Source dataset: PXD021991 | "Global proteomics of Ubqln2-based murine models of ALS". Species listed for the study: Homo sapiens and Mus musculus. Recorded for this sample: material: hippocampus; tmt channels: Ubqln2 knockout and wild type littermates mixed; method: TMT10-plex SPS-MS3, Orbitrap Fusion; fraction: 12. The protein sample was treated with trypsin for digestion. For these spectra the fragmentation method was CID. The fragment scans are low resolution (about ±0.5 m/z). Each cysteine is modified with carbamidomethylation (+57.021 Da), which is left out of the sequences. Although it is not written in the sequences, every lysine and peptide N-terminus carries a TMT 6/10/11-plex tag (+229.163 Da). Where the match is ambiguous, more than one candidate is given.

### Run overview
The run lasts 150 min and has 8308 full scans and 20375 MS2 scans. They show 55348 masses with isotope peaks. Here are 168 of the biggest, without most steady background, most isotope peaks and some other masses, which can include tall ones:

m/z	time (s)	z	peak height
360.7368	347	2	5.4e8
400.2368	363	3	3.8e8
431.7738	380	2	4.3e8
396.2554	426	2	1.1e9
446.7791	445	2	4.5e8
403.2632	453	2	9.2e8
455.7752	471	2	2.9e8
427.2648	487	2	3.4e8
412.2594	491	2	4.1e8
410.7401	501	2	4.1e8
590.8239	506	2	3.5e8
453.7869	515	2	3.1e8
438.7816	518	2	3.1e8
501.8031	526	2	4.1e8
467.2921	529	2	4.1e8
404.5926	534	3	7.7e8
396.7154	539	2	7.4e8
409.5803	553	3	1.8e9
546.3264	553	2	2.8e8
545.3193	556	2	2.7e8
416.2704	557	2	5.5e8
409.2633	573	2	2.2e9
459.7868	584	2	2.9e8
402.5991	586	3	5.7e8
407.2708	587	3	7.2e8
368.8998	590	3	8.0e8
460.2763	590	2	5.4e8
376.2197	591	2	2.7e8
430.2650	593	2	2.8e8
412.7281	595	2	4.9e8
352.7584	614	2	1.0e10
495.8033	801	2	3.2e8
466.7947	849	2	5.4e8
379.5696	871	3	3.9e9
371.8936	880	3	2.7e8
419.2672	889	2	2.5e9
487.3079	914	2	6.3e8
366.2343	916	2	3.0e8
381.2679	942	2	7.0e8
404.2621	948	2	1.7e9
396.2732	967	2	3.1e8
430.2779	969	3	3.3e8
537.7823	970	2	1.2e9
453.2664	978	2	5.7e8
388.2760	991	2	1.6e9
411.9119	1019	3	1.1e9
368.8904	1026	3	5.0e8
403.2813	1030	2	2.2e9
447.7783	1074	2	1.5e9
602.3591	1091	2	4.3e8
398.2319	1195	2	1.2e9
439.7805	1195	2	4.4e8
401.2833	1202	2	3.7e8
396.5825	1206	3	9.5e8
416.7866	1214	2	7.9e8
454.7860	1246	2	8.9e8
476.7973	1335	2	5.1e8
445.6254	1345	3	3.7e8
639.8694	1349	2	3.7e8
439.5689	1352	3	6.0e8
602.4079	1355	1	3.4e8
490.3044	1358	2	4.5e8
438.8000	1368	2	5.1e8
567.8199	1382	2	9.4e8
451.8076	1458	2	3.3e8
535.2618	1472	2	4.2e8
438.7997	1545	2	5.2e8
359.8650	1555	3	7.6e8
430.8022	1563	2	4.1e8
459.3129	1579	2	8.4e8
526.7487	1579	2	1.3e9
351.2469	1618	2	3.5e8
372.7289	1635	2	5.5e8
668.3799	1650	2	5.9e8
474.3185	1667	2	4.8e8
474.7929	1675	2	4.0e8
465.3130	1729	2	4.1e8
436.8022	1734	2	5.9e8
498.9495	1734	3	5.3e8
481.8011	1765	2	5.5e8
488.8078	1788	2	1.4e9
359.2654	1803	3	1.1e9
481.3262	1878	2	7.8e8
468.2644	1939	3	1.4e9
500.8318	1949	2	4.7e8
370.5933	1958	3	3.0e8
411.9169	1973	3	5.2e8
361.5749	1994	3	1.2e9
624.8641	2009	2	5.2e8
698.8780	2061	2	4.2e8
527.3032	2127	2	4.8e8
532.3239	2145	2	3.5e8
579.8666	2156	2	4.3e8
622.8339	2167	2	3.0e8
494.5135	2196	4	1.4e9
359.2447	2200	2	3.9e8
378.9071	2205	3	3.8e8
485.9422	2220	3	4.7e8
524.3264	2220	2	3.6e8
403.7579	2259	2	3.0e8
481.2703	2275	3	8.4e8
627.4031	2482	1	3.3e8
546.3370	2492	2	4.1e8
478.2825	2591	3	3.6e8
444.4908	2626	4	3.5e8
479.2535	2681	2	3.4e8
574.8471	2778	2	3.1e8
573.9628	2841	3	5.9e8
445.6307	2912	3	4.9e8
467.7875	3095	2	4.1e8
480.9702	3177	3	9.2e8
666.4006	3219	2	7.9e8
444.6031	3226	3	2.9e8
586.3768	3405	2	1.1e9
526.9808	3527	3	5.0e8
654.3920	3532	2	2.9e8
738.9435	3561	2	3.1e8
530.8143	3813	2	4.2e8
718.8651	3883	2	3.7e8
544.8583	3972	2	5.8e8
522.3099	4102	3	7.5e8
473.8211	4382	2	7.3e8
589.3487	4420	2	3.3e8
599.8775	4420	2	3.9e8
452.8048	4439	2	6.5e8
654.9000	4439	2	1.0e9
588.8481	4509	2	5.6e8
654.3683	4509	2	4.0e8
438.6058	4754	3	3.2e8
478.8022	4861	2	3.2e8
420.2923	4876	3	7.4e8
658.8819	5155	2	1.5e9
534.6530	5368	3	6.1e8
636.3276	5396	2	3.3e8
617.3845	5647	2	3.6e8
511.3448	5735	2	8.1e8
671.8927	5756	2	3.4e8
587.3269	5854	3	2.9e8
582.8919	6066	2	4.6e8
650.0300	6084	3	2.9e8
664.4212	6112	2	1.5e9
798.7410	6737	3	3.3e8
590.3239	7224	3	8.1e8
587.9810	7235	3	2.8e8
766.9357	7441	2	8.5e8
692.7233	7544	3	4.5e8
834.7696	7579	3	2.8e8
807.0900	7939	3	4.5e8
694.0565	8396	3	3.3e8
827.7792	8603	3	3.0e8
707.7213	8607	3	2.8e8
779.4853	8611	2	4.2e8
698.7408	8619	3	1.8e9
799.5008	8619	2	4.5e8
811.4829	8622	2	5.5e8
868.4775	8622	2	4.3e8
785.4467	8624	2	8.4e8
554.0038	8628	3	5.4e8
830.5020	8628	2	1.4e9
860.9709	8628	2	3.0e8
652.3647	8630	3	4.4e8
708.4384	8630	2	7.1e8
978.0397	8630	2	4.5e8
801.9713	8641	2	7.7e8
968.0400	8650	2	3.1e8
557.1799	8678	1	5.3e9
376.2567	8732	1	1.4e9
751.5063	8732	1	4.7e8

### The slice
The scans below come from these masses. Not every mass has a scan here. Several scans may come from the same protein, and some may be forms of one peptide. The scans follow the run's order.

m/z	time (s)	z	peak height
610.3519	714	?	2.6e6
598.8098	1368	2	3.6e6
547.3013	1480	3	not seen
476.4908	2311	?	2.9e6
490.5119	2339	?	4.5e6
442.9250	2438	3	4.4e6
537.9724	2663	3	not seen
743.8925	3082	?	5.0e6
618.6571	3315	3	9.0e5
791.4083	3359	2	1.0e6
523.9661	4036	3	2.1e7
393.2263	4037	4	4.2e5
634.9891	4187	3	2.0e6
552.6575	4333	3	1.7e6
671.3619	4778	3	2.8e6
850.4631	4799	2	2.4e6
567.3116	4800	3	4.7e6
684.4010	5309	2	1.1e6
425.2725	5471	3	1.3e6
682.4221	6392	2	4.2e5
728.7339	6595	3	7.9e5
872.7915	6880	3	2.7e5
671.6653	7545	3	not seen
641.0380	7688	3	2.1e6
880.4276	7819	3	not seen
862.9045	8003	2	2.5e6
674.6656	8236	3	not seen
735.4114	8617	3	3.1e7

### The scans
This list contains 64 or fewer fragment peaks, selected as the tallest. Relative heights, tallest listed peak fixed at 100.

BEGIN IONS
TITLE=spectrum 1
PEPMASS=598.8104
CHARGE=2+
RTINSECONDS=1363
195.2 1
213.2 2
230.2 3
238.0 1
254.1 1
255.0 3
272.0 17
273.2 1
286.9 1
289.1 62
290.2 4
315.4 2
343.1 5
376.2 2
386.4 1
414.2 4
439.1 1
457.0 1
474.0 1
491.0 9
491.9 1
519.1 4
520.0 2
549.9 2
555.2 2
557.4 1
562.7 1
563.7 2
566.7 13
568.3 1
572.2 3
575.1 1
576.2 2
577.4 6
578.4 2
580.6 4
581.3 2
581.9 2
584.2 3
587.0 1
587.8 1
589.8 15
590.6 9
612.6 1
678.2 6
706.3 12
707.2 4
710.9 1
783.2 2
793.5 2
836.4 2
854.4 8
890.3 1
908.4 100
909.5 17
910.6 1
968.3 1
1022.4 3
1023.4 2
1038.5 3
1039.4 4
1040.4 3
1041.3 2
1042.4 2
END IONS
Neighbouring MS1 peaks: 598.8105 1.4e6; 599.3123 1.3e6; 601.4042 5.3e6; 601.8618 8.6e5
Hits:
1. LAYESDNR: 99%
Source protein: Tetratricopeptide repeat protein 19, mitochondrial (Ttc19, Q8CC21)
Assigned peaks: 272.0 is y2-17; 289.1 is y2; 343.1 is b1; 414.2 is b2; 491.0 is y4; 491.9 is y4 13C; 577.4 is b3; 578.4 is b3 13C; 589.8 is p-18(2+); 590.6 is p-17(2+); 706.3 is b4; 707.2 is b4 13C; 783.2 is y6; 793.5 is b5; 854.4 is y7; 908.4 is b6; 909.5 is b6 13C; 1022.4 is b7; 1023.4 is b7 13C

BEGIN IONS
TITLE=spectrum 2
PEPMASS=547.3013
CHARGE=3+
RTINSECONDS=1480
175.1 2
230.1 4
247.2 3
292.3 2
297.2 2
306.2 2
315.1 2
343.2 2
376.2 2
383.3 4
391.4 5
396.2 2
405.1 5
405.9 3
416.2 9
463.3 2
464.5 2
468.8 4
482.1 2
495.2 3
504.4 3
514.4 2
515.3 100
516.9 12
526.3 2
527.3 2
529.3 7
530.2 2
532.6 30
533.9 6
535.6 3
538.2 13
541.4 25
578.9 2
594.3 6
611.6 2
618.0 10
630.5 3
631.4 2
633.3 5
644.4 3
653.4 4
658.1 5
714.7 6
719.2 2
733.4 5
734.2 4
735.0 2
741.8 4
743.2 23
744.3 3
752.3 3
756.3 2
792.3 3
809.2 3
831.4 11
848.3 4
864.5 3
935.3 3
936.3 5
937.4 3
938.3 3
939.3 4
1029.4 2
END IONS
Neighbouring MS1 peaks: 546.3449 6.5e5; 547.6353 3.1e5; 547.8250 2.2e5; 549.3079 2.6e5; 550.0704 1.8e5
Hits:
1. RGPAPTPTVQACR: 99%
Source protein: Dapper homolog 3 (Dact3, Q0PHV7)
Assigned peaks: 175.1 is y1; 416.2 is y7(2+); 504.4 is b8(2+); 515.3 is y9(2+); 541.4 is p-18(3+); 618.0 is b10(2+); 633.3 is y5; 653.4 is b11(2+); 733.4 is b12(2+); 831.4 is y7; 1029.4 is y9

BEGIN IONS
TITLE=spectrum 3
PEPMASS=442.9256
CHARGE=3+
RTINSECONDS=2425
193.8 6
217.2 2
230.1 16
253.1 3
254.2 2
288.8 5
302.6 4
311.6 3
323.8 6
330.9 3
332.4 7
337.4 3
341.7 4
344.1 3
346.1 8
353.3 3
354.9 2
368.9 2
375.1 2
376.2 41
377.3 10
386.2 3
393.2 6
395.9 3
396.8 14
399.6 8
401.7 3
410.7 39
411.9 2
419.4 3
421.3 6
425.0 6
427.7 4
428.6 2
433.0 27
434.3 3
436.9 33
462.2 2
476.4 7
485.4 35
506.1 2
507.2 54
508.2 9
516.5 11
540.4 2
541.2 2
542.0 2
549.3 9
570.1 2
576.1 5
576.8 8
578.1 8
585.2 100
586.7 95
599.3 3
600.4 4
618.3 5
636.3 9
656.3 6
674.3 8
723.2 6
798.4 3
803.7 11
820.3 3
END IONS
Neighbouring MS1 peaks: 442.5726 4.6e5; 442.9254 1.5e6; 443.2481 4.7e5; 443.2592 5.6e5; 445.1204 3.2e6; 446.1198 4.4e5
Hits:
1. RFASEMK: 95%
Source protein: Plexin-A4 (Plxna4, Q80UG2)
Assigned peaks: 346.1 is b4(2+); 376.2 is y1; 377.3 is y1 13C; 386.2 is b1; 410.7 is b5(2+); 436.9 is p-18(3+); 507.2 is y2; 508.2 is y2 13C; 618.3 is y3-18; 636.3 is y3; 723.2 is y4; 820.3 is b5

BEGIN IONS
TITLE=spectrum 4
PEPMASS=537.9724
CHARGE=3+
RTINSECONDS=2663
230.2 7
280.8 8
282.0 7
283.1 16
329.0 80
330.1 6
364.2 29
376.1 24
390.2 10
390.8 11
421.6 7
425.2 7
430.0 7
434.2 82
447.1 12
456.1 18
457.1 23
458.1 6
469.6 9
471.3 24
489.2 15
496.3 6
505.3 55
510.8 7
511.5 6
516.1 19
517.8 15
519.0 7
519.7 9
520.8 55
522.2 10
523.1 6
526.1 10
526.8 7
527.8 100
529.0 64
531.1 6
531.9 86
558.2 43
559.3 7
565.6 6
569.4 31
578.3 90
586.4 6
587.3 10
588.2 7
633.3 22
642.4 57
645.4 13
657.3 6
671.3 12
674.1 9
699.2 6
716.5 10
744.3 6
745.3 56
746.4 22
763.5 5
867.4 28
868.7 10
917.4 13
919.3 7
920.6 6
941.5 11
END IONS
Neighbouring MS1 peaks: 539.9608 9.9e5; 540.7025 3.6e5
Hits:
1. QQTSAPVLTQPGR: 99%
Source protein: Rho GTPase-activating protein 21 (Arhgap21, Q6DFV3)
Assigned peaks: 329.0 is y3; 421.6 is b6(2+); 425.2 is y8-18(2+); 434.2 is y8(2+); 457.1 is y4; 469.6 is y9(2+); 471.3 is b7(2+); 527.8 is b8(2+); 531.9 is p-18(3+); 558.2 is y5; 569.4 is b9-18(2+); 578.3 is b9(2+); 587.3 is b3; 633.3 is b10-18(2+); 642.4 is b10(2+); 657.3 is b4-17; 671.3 is y6; 674.1 is b4; 745.3 is b5; 746.4 is b5 13C; 867.4 is y8; 941.5 is b7

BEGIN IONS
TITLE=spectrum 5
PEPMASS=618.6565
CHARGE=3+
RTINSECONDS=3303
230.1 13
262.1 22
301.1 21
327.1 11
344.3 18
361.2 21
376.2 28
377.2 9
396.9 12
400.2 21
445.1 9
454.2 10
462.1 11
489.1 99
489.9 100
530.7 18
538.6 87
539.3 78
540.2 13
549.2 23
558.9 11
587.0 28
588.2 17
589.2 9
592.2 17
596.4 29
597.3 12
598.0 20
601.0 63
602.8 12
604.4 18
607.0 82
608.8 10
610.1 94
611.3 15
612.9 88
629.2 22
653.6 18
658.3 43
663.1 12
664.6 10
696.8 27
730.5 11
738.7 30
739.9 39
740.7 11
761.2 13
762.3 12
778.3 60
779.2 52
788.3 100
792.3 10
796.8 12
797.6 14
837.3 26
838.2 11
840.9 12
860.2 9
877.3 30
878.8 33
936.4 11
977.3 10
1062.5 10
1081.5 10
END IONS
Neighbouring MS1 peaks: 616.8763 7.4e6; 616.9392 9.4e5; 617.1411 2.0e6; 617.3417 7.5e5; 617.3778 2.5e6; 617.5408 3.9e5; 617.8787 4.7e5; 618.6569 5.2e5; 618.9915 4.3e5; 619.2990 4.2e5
Hits:
1. QVTAYNAVN[Deamidated]NSTVSR: 65%
2. QVTAYNAVNN[Deamidated]STVSR: 30%
The site of the modification is ambiguous.
Source protein: Plexin-A4 (Plxna4, Q80UG2)
Assigned peaks, assuming the first: 262.1 is y2; 361.2 is y3; 445.1 is y4-17; 462.1 is y4; 489.1 is b7(2+); 538.6 is b8(2+); 549.2 is y5; 596.4 is b9(2+); 629.2 is b4; 653.6 is b10(2+); 663.1 is y6; 696.8 is b11(2+); 778.3 is y7; 792.3 is b5; 796.8 is b13(2+); 877.3 is y8; 977.3 is b7; 1062.5 is y10

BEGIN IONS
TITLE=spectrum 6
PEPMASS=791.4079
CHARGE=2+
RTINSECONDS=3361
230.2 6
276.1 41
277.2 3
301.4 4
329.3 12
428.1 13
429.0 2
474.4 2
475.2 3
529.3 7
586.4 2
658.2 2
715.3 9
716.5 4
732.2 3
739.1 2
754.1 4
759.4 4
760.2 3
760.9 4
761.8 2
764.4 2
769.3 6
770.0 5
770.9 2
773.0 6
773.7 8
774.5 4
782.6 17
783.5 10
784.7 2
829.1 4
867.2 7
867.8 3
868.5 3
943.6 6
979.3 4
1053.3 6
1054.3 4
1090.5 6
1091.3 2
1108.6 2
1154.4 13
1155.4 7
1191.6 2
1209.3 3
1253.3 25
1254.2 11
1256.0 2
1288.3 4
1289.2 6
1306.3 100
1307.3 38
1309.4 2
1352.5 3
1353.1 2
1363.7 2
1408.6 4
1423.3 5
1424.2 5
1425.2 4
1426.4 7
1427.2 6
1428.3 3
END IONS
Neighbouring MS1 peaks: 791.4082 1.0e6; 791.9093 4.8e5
Hits:
1. VVTGENNFTDTR: 99%
Source protein: Protein FAM193A (Fam193a, Q8CGI1)
Assigned peaks: 276.1 is y2; 329.3 is b1; 428.1 is b2; 429.0 is b2 13C; 475.2 is y4-17; 529.3 is b3; 715.3 is b5; 867.2 is y7; 979.3 is y8-17; 1053.3 is y9; 1054.3 is y9 13C; 1090.5 is b8; 1091.3 is b8 13C; 1154.4 is y10; 1155.4 is y10 13C; 1191.6 is b9; 1253.3 is y11; 1254.2 is y11 13C; 1306.3 is b10; 1307.3 is b10 13C

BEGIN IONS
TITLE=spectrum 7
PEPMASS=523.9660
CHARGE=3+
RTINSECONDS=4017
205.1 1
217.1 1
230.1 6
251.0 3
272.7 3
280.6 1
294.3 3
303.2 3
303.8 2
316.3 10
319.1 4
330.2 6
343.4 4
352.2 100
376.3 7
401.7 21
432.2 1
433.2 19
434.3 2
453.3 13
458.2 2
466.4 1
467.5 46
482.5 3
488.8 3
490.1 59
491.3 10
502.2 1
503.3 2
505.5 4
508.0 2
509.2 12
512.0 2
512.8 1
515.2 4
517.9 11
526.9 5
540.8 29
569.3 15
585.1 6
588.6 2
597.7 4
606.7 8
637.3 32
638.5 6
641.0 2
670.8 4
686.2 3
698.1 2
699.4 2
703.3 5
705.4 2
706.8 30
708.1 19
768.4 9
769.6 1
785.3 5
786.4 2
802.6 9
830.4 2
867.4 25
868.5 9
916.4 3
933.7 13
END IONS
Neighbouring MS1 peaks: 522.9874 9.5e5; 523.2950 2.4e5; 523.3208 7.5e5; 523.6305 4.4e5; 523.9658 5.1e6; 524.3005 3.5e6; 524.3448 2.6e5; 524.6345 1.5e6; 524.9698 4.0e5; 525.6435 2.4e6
Hits:
1. RTTDVMFGGK: 99%
Source protein: S-adenosylhomocysteine hydrolase-like protein 1 (Ahcyl1, Q80SW1)
Assigned peaks: 319.1 is y4(2+); 352.2 is b4(2+); 376.3 is y1; 401.7 is b5(2+); 433.2 is y2; 434.3 is y2 13C; 467.5 is b6(2+); 490.1 is y3; 491.3 is y3 13C; 517.9 is p-18(3+); 540.8 is b7(2+); 569.3 is b8(2+); 597.7 is b9(2+); 637.3 is y4; 638.5 is y4 13C; 703.3 is b4; 768.4 is y5; 802.6 is b5; 867.4 is y6; 868.5 is y6 13C; 916.4 is b6-17; 933.7 is b6

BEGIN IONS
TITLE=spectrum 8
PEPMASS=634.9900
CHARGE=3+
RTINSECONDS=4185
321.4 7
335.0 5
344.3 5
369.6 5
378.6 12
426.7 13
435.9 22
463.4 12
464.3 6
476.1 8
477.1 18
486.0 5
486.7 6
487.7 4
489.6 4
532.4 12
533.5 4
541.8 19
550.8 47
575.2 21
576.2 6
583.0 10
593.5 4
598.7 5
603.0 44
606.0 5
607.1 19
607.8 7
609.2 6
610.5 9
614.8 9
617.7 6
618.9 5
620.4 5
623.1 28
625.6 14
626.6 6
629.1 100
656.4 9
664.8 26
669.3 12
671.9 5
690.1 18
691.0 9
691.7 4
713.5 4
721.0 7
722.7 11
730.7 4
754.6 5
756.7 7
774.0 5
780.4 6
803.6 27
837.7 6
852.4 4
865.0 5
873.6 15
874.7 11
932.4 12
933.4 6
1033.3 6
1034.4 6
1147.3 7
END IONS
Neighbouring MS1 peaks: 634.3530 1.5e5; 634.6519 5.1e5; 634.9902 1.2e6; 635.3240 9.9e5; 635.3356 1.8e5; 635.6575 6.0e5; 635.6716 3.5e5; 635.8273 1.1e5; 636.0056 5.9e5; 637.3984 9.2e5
Hits:
1. NMGHSNTEIDVTSLR: 99%
Source protein: S-adenosylhomocysteine hydrolase-like protein 1 (Ahcyl1, Q80SW1)
Assigned peaks: 344.3 is b1; 378.6 is b5(2+); 435.9 is b6(2+); 476.1 is y4; 477.1 is y13(3+) or b7-18(2+); 532.4 is b3; 533.5 is b3 13C; 541.8 is b8-18(2+); 550.8 is b8(2+); 575.2 is y5; 576.2 is y5 13C; 607.1 is b9(2+); 617.7 is y11(2+); 629.1 is p-18(3+); 664.8 is b10(2+); 669.3 is b4; 690.1 is y6; 691.0 is y6 13C; 780.4 is y14(2+); 803.6 is y7; 852.4 is b6-18; 865.0 is b14(2+); 932.4 is y8; 933.4 is y8 13C

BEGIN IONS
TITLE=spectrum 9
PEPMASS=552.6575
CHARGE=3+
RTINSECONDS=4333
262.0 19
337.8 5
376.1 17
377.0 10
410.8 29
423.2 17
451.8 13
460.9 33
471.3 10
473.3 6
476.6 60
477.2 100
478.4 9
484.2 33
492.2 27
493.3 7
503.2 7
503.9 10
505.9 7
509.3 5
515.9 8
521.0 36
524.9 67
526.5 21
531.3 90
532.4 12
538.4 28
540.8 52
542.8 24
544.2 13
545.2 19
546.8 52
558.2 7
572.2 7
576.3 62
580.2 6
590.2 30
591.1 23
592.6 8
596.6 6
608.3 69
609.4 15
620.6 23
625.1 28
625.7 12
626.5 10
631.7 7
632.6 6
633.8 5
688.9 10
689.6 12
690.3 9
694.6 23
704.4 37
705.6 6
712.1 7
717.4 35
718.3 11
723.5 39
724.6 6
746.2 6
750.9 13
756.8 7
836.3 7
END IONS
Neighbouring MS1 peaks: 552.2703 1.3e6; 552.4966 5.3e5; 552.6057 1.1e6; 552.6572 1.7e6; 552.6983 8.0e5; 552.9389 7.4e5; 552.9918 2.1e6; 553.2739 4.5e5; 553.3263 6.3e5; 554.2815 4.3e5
Hits:
1. LQHPDM[Oxidation]LVTK: 99%
Source protein: Band 4.1-like protein 1 (Epb41l1, Q9Z2H5)
Assigned peaks: 376.1 is y1; 410.8 is b5(2+); 471.3 is b2; 476.6 is y6(2+); 477.2 is y2; 478.4 is y2 13C; 484.2 is b6(2+); 524.9 is y7(2+); 540.8 is b7(2+); 546.8 is p-18(3+); 576.3 is y3; 580.2 is a3; 590.2 is b8(2+); 608.3 is b3; 609.4 is b3 13C; 689.6 is y4; 836.3 is y5

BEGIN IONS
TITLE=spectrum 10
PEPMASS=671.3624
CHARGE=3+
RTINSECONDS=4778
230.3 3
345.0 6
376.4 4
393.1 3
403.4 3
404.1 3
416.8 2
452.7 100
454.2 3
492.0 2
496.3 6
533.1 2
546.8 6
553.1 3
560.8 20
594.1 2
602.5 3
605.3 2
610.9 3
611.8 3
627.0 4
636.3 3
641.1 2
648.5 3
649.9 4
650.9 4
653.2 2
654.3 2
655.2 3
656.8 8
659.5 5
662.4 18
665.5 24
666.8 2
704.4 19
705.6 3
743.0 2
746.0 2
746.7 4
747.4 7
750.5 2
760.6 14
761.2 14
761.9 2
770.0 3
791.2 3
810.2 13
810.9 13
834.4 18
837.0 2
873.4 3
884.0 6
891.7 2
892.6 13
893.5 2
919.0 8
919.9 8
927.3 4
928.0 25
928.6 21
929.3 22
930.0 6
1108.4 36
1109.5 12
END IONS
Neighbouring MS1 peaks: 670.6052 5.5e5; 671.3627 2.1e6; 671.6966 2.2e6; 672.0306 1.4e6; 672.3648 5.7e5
Hits:
1. DKSDSETEGLVFAR: 99%
Source protein: a variant or close relative of Band 4.1-like protein 1 (Epb41l1, Q9Z2H5)
Assigned peaks: 345.0 is b1; 393.1 is y3; 452.7 is b4(2+); 560.8 is b6(2+); 605.3 is y5; 662.4 is y6; 665.5 is p-18(3+); 704.4 is b9(2+); 760.6 is b10(2+); 810.2 is b11(2+); 834.4 is y13(2+); 884.0 is b12(2+); 892.6 is y8; 893.5 is y8 13C; 919.9 is b13(2+); 1108.4 is y10; 1109.5 is y10 13C

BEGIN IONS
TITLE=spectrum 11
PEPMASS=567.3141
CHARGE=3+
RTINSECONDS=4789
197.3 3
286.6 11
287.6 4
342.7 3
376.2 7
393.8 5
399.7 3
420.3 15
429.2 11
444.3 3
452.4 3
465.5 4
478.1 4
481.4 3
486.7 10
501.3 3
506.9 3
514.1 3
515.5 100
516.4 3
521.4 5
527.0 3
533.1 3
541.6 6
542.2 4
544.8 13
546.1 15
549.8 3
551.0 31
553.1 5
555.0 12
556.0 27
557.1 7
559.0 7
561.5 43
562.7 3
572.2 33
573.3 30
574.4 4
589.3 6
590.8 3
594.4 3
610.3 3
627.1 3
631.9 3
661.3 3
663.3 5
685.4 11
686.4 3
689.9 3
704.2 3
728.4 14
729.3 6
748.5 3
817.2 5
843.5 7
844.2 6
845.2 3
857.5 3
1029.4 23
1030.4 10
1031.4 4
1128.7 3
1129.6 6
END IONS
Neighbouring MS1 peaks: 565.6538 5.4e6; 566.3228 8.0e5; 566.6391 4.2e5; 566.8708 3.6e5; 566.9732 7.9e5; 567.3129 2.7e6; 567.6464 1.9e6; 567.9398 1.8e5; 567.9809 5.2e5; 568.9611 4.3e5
Hits:
1. NVLETADGVPVNSR: 90%
Source protein: Disco-interacting protein 2 homolog A (Dip2a, Q8BWT5)
Assigned peaks: 286.6 is y5(2+); 376.2 is y3; 429.2 is b6(2+); 486.7 is b7(2+); 515.5 is b8(2+); 556.0 is b9-18(2+) or b3; 561.5 is p-18(3+); 572.2 is y5; 685.4 is b4; 686.4 is b4 13C; 728.4 is y7; 729.3 is y7 13C; 843.5 is y8; 857.5 is b6; 1029.4 is b8; 1030.4 is b8 13C; 1128.7 is b9

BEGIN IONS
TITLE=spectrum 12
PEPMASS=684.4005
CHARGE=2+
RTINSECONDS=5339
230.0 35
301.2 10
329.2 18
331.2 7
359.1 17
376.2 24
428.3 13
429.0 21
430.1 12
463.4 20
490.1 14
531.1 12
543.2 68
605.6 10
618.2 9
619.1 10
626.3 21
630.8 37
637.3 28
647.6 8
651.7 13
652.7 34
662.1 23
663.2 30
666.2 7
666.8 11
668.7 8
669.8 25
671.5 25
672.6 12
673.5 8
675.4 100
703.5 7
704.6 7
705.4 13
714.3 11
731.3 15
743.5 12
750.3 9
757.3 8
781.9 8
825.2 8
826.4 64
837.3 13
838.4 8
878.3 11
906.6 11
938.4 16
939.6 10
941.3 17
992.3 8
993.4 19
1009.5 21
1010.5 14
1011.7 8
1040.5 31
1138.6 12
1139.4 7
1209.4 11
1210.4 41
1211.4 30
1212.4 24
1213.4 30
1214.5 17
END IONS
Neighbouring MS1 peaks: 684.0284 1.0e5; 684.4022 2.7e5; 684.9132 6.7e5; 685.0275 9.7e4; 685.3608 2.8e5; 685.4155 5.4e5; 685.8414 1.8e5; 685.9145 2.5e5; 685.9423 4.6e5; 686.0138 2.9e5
Hits:
1. EATSLFNK: 99%
Source protein: Testis development-related protein (Tdrp, Q8C5P7)
Assigned peaks: 331.2 is a1; 359.1 is b1; 376.2 is y1; 490.1 is y2; 531.1 is b3; 618.2 is b4; 637.3 is y3; 675.4 is p-18(2+); 703.5 is a5; 731.3 is b5; 750.3 is y4; 837.3 is y5; 838.4 is y5 13C; 878.3 is b6; 938.4 is y6; 939.6 is y6 13C; 992.3 is b7; 1009.5 is y7; 1010.5 is y7 13C

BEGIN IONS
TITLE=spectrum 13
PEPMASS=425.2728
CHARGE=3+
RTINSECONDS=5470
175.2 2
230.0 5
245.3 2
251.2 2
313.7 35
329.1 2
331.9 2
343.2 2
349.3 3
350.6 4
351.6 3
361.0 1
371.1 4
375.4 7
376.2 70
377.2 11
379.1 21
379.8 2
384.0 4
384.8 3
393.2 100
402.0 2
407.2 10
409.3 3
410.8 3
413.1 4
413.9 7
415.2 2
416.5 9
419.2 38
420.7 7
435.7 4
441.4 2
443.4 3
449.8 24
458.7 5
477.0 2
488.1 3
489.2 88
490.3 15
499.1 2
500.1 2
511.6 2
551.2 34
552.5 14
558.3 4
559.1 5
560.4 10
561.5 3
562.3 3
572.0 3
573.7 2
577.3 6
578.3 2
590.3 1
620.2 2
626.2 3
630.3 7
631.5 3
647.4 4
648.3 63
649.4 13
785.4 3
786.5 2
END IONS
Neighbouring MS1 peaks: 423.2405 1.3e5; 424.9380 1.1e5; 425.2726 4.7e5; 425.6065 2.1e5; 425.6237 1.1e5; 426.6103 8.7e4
Hits:
1. FLSAHLK: 99%
Source protein: Rho GTPase-activating protein 21 (Arhgap21, Q6DFV3)
Assigned peaks: 313.7 is y3(2+); 376.2 is y1; 393.2 is b5(2+) or y5(2+); 419.2 is p-18(3+); 449.8 is b6(2+) or y6(2+); 489.2 is y2; 577.3 is b3; 578.3 is b3 13C; 630.3 is b4-18; 631.5 is b4-18 13C; 648.3 is b4; 649.4 is b4 13C; 785.4 is b5; 786.5 is b5 13C

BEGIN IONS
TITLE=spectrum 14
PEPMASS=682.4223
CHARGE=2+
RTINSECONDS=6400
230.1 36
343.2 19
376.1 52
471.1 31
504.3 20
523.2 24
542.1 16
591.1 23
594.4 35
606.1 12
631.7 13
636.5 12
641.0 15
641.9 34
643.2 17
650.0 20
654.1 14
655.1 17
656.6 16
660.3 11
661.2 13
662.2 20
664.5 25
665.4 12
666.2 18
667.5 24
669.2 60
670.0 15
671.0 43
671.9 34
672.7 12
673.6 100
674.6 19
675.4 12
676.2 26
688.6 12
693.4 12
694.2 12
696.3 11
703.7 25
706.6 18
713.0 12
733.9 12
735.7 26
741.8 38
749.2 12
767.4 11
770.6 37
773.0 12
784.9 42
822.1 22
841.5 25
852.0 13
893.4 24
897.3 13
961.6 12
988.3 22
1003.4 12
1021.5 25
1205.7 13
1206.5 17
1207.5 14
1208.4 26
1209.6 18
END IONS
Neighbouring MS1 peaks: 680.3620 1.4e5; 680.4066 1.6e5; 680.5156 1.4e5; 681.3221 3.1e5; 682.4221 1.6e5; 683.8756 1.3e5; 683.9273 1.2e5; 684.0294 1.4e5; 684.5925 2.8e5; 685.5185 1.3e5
Hits:
1. LQAEVAFK: 99%
Source protein: PAN2-PAN3 deadenylation complex catalytic subunit Pan2 (Pan2, Q8BGF7)
Assigned peaks: 343.2 is b1; 376.1 is y1; 471.1 is b2; 523.2 is y2; 542.1 is b3; 594.4 is y3; 673.6 is p-18(2+); 693.4 is y4; 841.5 is b6; 893.4 is y6; 988.3 is b7; 1003.4 is y7-18; 1021.5 is y7

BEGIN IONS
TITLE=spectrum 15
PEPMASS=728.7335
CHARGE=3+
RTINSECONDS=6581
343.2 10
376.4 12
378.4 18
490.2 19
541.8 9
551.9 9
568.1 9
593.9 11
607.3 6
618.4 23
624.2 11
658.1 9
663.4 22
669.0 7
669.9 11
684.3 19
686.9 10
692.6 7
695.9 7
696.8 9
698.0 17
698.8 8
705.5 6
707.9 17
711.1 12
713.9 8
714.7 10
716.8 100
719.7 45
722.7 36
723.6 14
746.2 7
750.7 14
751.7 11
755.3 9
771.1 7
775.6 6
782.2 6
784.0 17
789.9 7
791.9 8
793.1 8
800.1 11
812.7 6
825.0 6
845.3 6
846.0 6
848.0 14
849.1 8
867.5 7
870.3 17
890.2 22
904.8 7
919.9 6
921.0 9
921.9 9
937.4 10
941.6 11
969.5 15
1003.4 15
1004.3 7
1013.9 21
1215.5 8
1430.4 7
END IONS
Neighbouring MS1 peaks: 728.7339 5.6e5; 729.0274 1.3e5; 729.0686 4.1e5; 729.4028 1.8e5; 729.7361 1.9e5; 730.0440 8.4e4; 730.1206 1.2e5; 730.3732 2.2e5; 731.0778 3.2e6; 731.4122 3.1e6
Hits:
1. LLLDTGVCNVDHQNK: 99%
Source protein: KN motif and ankyrin repeat domain-containing protein 4 (Kank4, Q6P9J5)
Assigned peaks: 343.2 is b1; 376.4 is y1; 378.4 is y4(2+); 490.2 is y2; 618.4 is y3; 658.1 is b10(2+); 684.3 is b4; 722.7 is p-18(3+); 750.7 is y11(2+); 755.3 is y4; 784.0 is b12(2+); 848.0 is b13(2+); 870.3 is y5; 904.8 is b14(2+); 921.9 is y14(2+); 941.6 is b7; 969.5 is y6; 1215.5 is b9

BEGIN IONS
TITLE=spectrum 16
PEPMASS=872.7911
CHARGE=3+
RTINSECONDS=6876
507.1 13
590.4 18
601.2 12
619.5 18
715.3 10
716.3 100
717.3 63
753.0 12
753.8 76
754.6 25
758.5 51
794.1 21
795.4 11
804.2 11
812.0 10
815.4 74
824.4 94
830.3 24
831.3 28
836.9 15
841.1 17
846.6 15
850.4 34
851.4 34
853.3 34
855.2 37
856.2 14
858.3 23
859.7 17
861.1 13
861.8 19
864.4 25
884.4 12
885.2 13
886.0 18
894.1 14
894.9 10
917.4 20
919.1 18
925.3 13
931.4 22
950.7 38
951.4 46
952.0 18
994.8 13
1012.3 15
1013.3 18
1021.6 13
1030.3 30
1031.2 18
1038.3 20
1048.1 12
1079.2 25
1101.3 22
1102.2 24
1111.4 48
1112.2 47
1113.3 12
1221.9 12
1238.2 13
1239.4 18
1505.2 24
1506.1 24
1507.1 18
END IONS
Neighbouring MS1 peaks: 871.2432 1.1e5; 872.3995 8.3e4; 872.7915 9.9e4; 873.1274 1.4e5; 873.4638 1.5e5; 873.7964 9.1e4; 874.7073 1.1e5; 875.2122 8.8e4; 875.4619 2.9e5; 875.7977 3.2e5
Hits:
1. GDAQDPAQVPGLHALSPASDATLR: 99%
Source protein: Growth factor receptor-bound protein 14 (Grb14, Q9JLM9)
Assigned peaks: 601.2 is b4; 715.3 is y7-18 or y21(3+); 716.3 is b5; 753.8 is y15(2+); 758.5 is b13(2+); 830.3 is y8; 850.4 is b15(2+); 884.4 is b7; 917.4 is y9; 951.4 is y19(2+); 1021.6 is b19(2+); 1030.3 is y10; 1031.2 is y10 13C; 1079.2 is b20(2+); 1101.3 is y11; 1111.4 is b9; 1221.9 is b23(2+)

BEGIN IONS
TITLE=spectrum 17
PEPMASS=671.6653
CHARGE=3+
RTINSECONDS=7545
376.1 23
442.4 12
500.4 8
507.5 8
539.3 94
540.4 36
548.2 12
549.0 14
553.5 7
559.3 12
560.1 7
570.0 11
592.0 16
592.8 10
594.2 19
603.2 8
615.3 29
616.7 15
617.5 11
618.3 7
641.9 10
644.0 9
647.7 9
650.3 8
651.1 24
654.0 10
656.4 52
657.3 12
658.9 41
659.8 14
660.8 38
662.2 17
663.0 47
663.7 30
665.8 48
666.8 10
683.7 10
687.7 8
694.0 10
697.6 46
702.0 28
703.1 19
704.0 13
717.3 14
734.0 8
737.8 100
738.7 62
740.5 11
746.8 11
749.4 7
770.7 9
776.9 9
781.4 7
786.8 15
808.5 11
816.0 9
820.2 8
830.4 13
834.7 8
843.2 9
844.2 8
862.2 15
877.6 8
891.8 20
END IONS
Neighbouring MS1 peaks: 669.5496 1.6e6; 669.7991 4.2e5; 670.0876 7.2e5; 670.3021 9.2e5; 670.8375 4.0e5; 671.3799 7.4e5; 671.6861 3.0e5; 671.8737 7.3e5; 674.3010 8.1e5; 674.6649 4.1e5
Hits: no reliable match

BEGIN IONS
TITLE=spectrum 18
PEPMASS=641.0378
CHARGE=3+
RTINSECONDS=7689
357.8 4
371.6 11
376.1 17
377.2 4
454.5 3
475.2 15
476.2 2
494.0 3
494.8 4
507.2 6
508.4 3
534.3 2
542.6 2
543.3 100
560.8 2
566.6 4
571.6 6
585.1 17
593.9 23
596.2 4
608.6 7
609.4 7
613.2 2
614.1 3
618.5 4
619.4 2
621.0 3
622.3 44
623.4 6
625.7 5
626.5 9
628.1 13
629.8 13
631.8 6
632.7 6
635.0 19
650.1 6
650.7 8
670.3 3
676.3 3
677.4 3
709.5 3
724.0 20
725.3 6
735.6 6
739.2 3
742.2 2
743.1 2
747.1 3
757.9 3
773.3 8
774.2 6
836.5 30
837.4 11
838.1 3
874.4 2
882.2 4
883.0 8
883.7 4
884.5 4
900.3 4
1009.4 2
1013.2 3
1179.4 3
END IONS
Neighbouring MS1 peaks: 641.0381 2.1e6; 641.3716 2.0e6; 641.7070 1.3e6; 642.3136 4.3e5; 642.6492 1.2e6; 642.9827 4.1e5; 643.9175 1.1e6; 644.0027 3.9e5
Hits:
1. NRLEPMDTIFVK: 99%
Source protein: Rho GTPase-activating protein 21 (Arhgap21, Q6DFV3)
Assigned peaks: 371.6 is b4(2+); 376.1 is y1; 377.2 is y1 13C; 475.2 is y2; 543.3 is b7(2+); 593.9 is b8(2+); 613.2 is b3; 622.3 is y3; 623.4 is y3 13C; 635.0 is p-18(3+); 724.0 is b10(2+); 725.3 is b4-17; 742.2 is b4; 773.3 is b11(2+); 836.5 is y5; 837.4 is y5 13C

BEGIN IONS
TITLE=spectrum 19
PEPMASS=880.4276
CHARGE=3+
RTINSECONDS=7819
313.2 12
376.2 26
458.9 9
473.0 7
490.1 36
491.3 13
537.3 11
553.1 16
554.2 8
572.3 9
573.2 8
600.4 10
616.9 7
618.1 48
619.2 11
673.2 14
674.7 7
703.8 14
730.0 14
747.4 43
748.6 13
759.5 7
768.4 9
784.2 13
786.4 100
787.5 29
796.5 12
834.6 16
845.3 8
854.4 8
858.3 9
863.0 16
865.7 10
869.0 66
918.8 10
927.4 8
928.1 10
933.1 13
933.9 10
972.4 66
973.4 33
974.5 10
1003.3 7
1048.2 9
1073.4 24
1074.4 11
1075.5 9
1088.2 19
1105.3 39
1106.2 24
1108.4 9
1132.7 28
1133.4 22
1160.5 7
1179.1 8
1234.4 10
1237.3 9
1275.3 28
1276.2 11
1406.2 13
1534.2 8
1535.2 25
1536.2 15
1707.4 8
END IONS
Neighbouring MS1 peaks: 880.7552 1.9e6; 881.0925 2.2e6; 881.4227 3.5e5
Hits:
1. DNLTLWTSDMQGDGEEQNK: 99%
Source protein: 14-3-3 protein epsilon (Ywhae, P62259)
Assigned peaks: 376.2 is y1; 473.0 is y2-17; 490.1 is y2; 491.3 is y2 13C; 537.3 is b7(2+); 553.1 is y8(2+); 572.3 is b3; 616.9 is y9(2+); 618.1 is y3; 619.2 is y3 13C; 673.2 is b4; 703.8 is b10(2+); 747.4 is y4; 784.2 is y12(2+); 786.4 is b5; 787.5 is b5 13C; 796.5 is b12(2+); 834.6 is y13(2+); 858.3 is y5-18; 927.4 is y14(2+); 933.1 is y6; 972.4 is b6; 973.4 is b6 13C; 1048.2 is y7; 1073.4 is b7; 1074.4 is b7 13C; 1105.3 is y8; 1106.2 is y8 13C; 1132.7 is b18(2+); 1160.5 is b8

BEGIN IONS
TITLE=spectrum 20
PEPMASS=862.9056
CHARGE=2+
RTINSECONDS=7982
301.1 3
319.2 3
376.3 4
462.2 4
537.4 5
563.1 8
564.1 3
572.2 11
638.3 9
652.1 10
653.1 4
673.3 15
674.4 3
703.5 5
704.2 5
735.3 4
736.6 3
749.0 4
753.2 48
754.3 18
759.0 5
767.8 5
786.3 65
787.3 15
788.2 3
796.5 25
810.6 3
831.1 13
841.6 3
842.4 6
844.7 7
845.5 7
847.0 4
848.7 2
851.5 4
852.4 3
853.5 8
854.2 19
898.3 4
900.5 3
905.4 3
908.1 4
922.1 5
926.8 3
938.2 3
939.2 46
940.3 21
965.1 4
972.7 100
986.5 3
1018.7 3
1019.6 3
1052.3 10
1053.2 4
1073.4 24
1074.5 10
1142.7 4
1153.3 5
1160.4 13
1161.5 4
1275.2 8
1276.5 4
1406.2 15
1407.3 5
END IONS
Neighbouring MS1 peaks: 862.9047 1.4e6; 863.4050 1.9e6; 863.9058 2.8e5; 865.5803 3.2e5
Against scan 19, the neutral mass is about 914.46 Da lighter. The peaks in common include that scan's b3, b4, b5, b7 and b8.
Hits:
1. DNLTLWTSDMQGD: 99%
Source protein: 14-3-3 protein epsilon (Ywhae, P62259)
Assigned peaks: 301.1 is y3-18; 572.2 is b3; 652.1 is y6; 653.1 is y6 13C; 673.3 is b4; 674.4 is b4 13C; 753.2 is y7; 754.3 is y7 13C; 786.3 is b5; 787.3 is b5 13C; 853.5 is p-18(2+); 922.1 is y8-17; 939.2 is y8; 940.3 is y8 13C; 1052.3 is y9; 1053.2 is y9 13C; 1073.4 is b7; 1074.5 is b7 13C; 1153.3 is y10; 1160.4 is b8; 1161.5 is b8 13C

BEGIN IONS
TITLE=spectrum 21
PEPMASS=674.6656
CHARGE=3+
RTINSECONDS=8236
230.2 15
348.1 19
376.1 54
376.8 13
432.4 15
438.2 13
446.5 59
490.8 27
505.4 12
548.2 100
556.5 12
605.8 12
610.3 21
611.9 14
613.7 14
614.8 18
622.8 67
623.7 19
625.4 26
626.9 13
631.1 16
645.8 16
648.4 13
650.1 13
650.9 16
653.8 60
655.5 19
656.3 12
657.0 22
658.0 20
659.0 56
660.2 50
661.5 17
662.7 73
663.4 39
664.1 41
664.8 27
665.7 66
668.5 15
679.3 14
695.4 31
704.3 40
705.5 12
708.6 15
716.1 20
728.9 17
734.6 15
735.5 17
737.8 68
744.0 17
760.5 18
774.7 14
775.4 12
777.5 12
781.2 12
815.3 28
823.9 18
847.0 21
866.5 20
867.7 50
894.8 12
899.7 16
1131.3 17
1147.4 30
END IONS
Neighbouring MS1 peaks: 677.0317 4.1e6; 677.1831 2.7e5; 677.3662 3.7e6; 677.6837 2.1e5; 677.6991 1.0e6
Hits: none found

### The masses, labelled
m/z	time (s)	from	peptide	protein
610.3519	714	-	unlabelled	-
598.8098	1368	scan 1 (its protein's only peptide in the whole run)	LAYESDNR	Ttc19 (rests on one peptide)
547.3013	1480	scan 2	RGPAPTPTVQACR	Dact3
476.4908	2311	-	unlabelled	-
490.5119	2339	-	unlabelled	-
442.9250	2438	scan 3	RFASEMK	Plxna4
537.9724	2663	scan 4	QQTSAPVLTQPGR	Arhgap21
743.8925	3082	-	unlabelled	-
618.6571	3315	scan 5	QVTAYNAVN[Deamidated]NSTVSR (site uncertain)	Plxna4
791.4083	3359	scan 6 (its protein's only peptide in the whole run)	VVTGENNFTDTR	Fam193a (rests on one peptide)
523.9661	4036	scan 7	RTTDVMFGGK	Ahcyl1
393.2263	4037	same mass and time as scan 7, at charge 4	RTTDVMFGGK	Ahcyl1
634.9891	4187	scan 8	NMGHSNTEIDVTSLR	Ahcyl1
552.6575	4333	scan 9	LQHPDM[Oxidation]LVTK	Epb41l1
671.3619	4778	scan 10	DKSDSETEGLVFAR	a variant or close relative of Epb41l1
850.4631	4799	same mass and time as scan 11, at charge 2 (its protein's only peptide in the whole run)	NVLETADGVPVNSR	Dip2a (rests on one peptide)
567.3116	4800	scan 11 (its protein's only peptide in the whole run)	NVLETADGVPVNSR	Dip2a (rests on one peptide)
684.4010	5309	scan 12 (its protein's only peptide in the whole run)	EATSLFNK	Tdrp (rests on one peptide)
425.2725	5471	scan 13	FLSAHLK	Arhgap21
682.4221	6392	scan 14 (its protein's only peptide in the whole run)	LQAEVAFK	Pan2 (rests on one peptide)
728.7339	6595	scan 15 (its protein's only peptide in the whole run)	LLLDTGVCNVDHQNK	Kank4 (rests on one peptide)
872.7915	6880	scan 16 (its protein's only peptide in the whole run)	GDAQDPAQVPGLHALSPASDATLR	Grb14 (rests on one peptide)
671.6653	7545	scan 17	unlabelled	-
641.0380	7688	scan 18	NRLEPMDTIFVK	Arhgap21
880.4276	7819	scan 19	DNLTLWTSDMQGDGEEQNK	Ywhae
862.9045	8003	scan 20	DNLTLWTSDMQGD	Ywhae
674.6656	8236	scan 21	unlabelled	-
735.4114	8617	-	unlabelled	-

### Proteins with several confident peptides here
- Scans 3 and 5: 2 peptides of Plexin-A4 (Plxna4, Q80UG2). These scans cover residues 549-555 and 1600-1614 of its 1893 residues.
- Scans 4, 13 and 18: 3 peptides of Rho GTPase-activating protein 21 (Arhgap21, Q6DFV3). These scans cover residues 100-111, 226-238 and 1270-1276 of its 1945 residues.
- Scans 7 and 8: 2 peptides of S-adenosylhomocysteine hydrolase-like protein 1 (Ahcyl1, Q80SW1). These scans cover residues 303-312 and 396-410 of its 530 residues.
- Scans 9 and 10: 2 peptides of Band 4.1-like protein 1 (Epb41l1, Q9Z2H5) or of its close relatives.
- Scans 19 and 20: 2 peptides of 14-3-3 protein epsilon (Ywhae, P62259). These scans cover residues 226-244 of its 255 residues.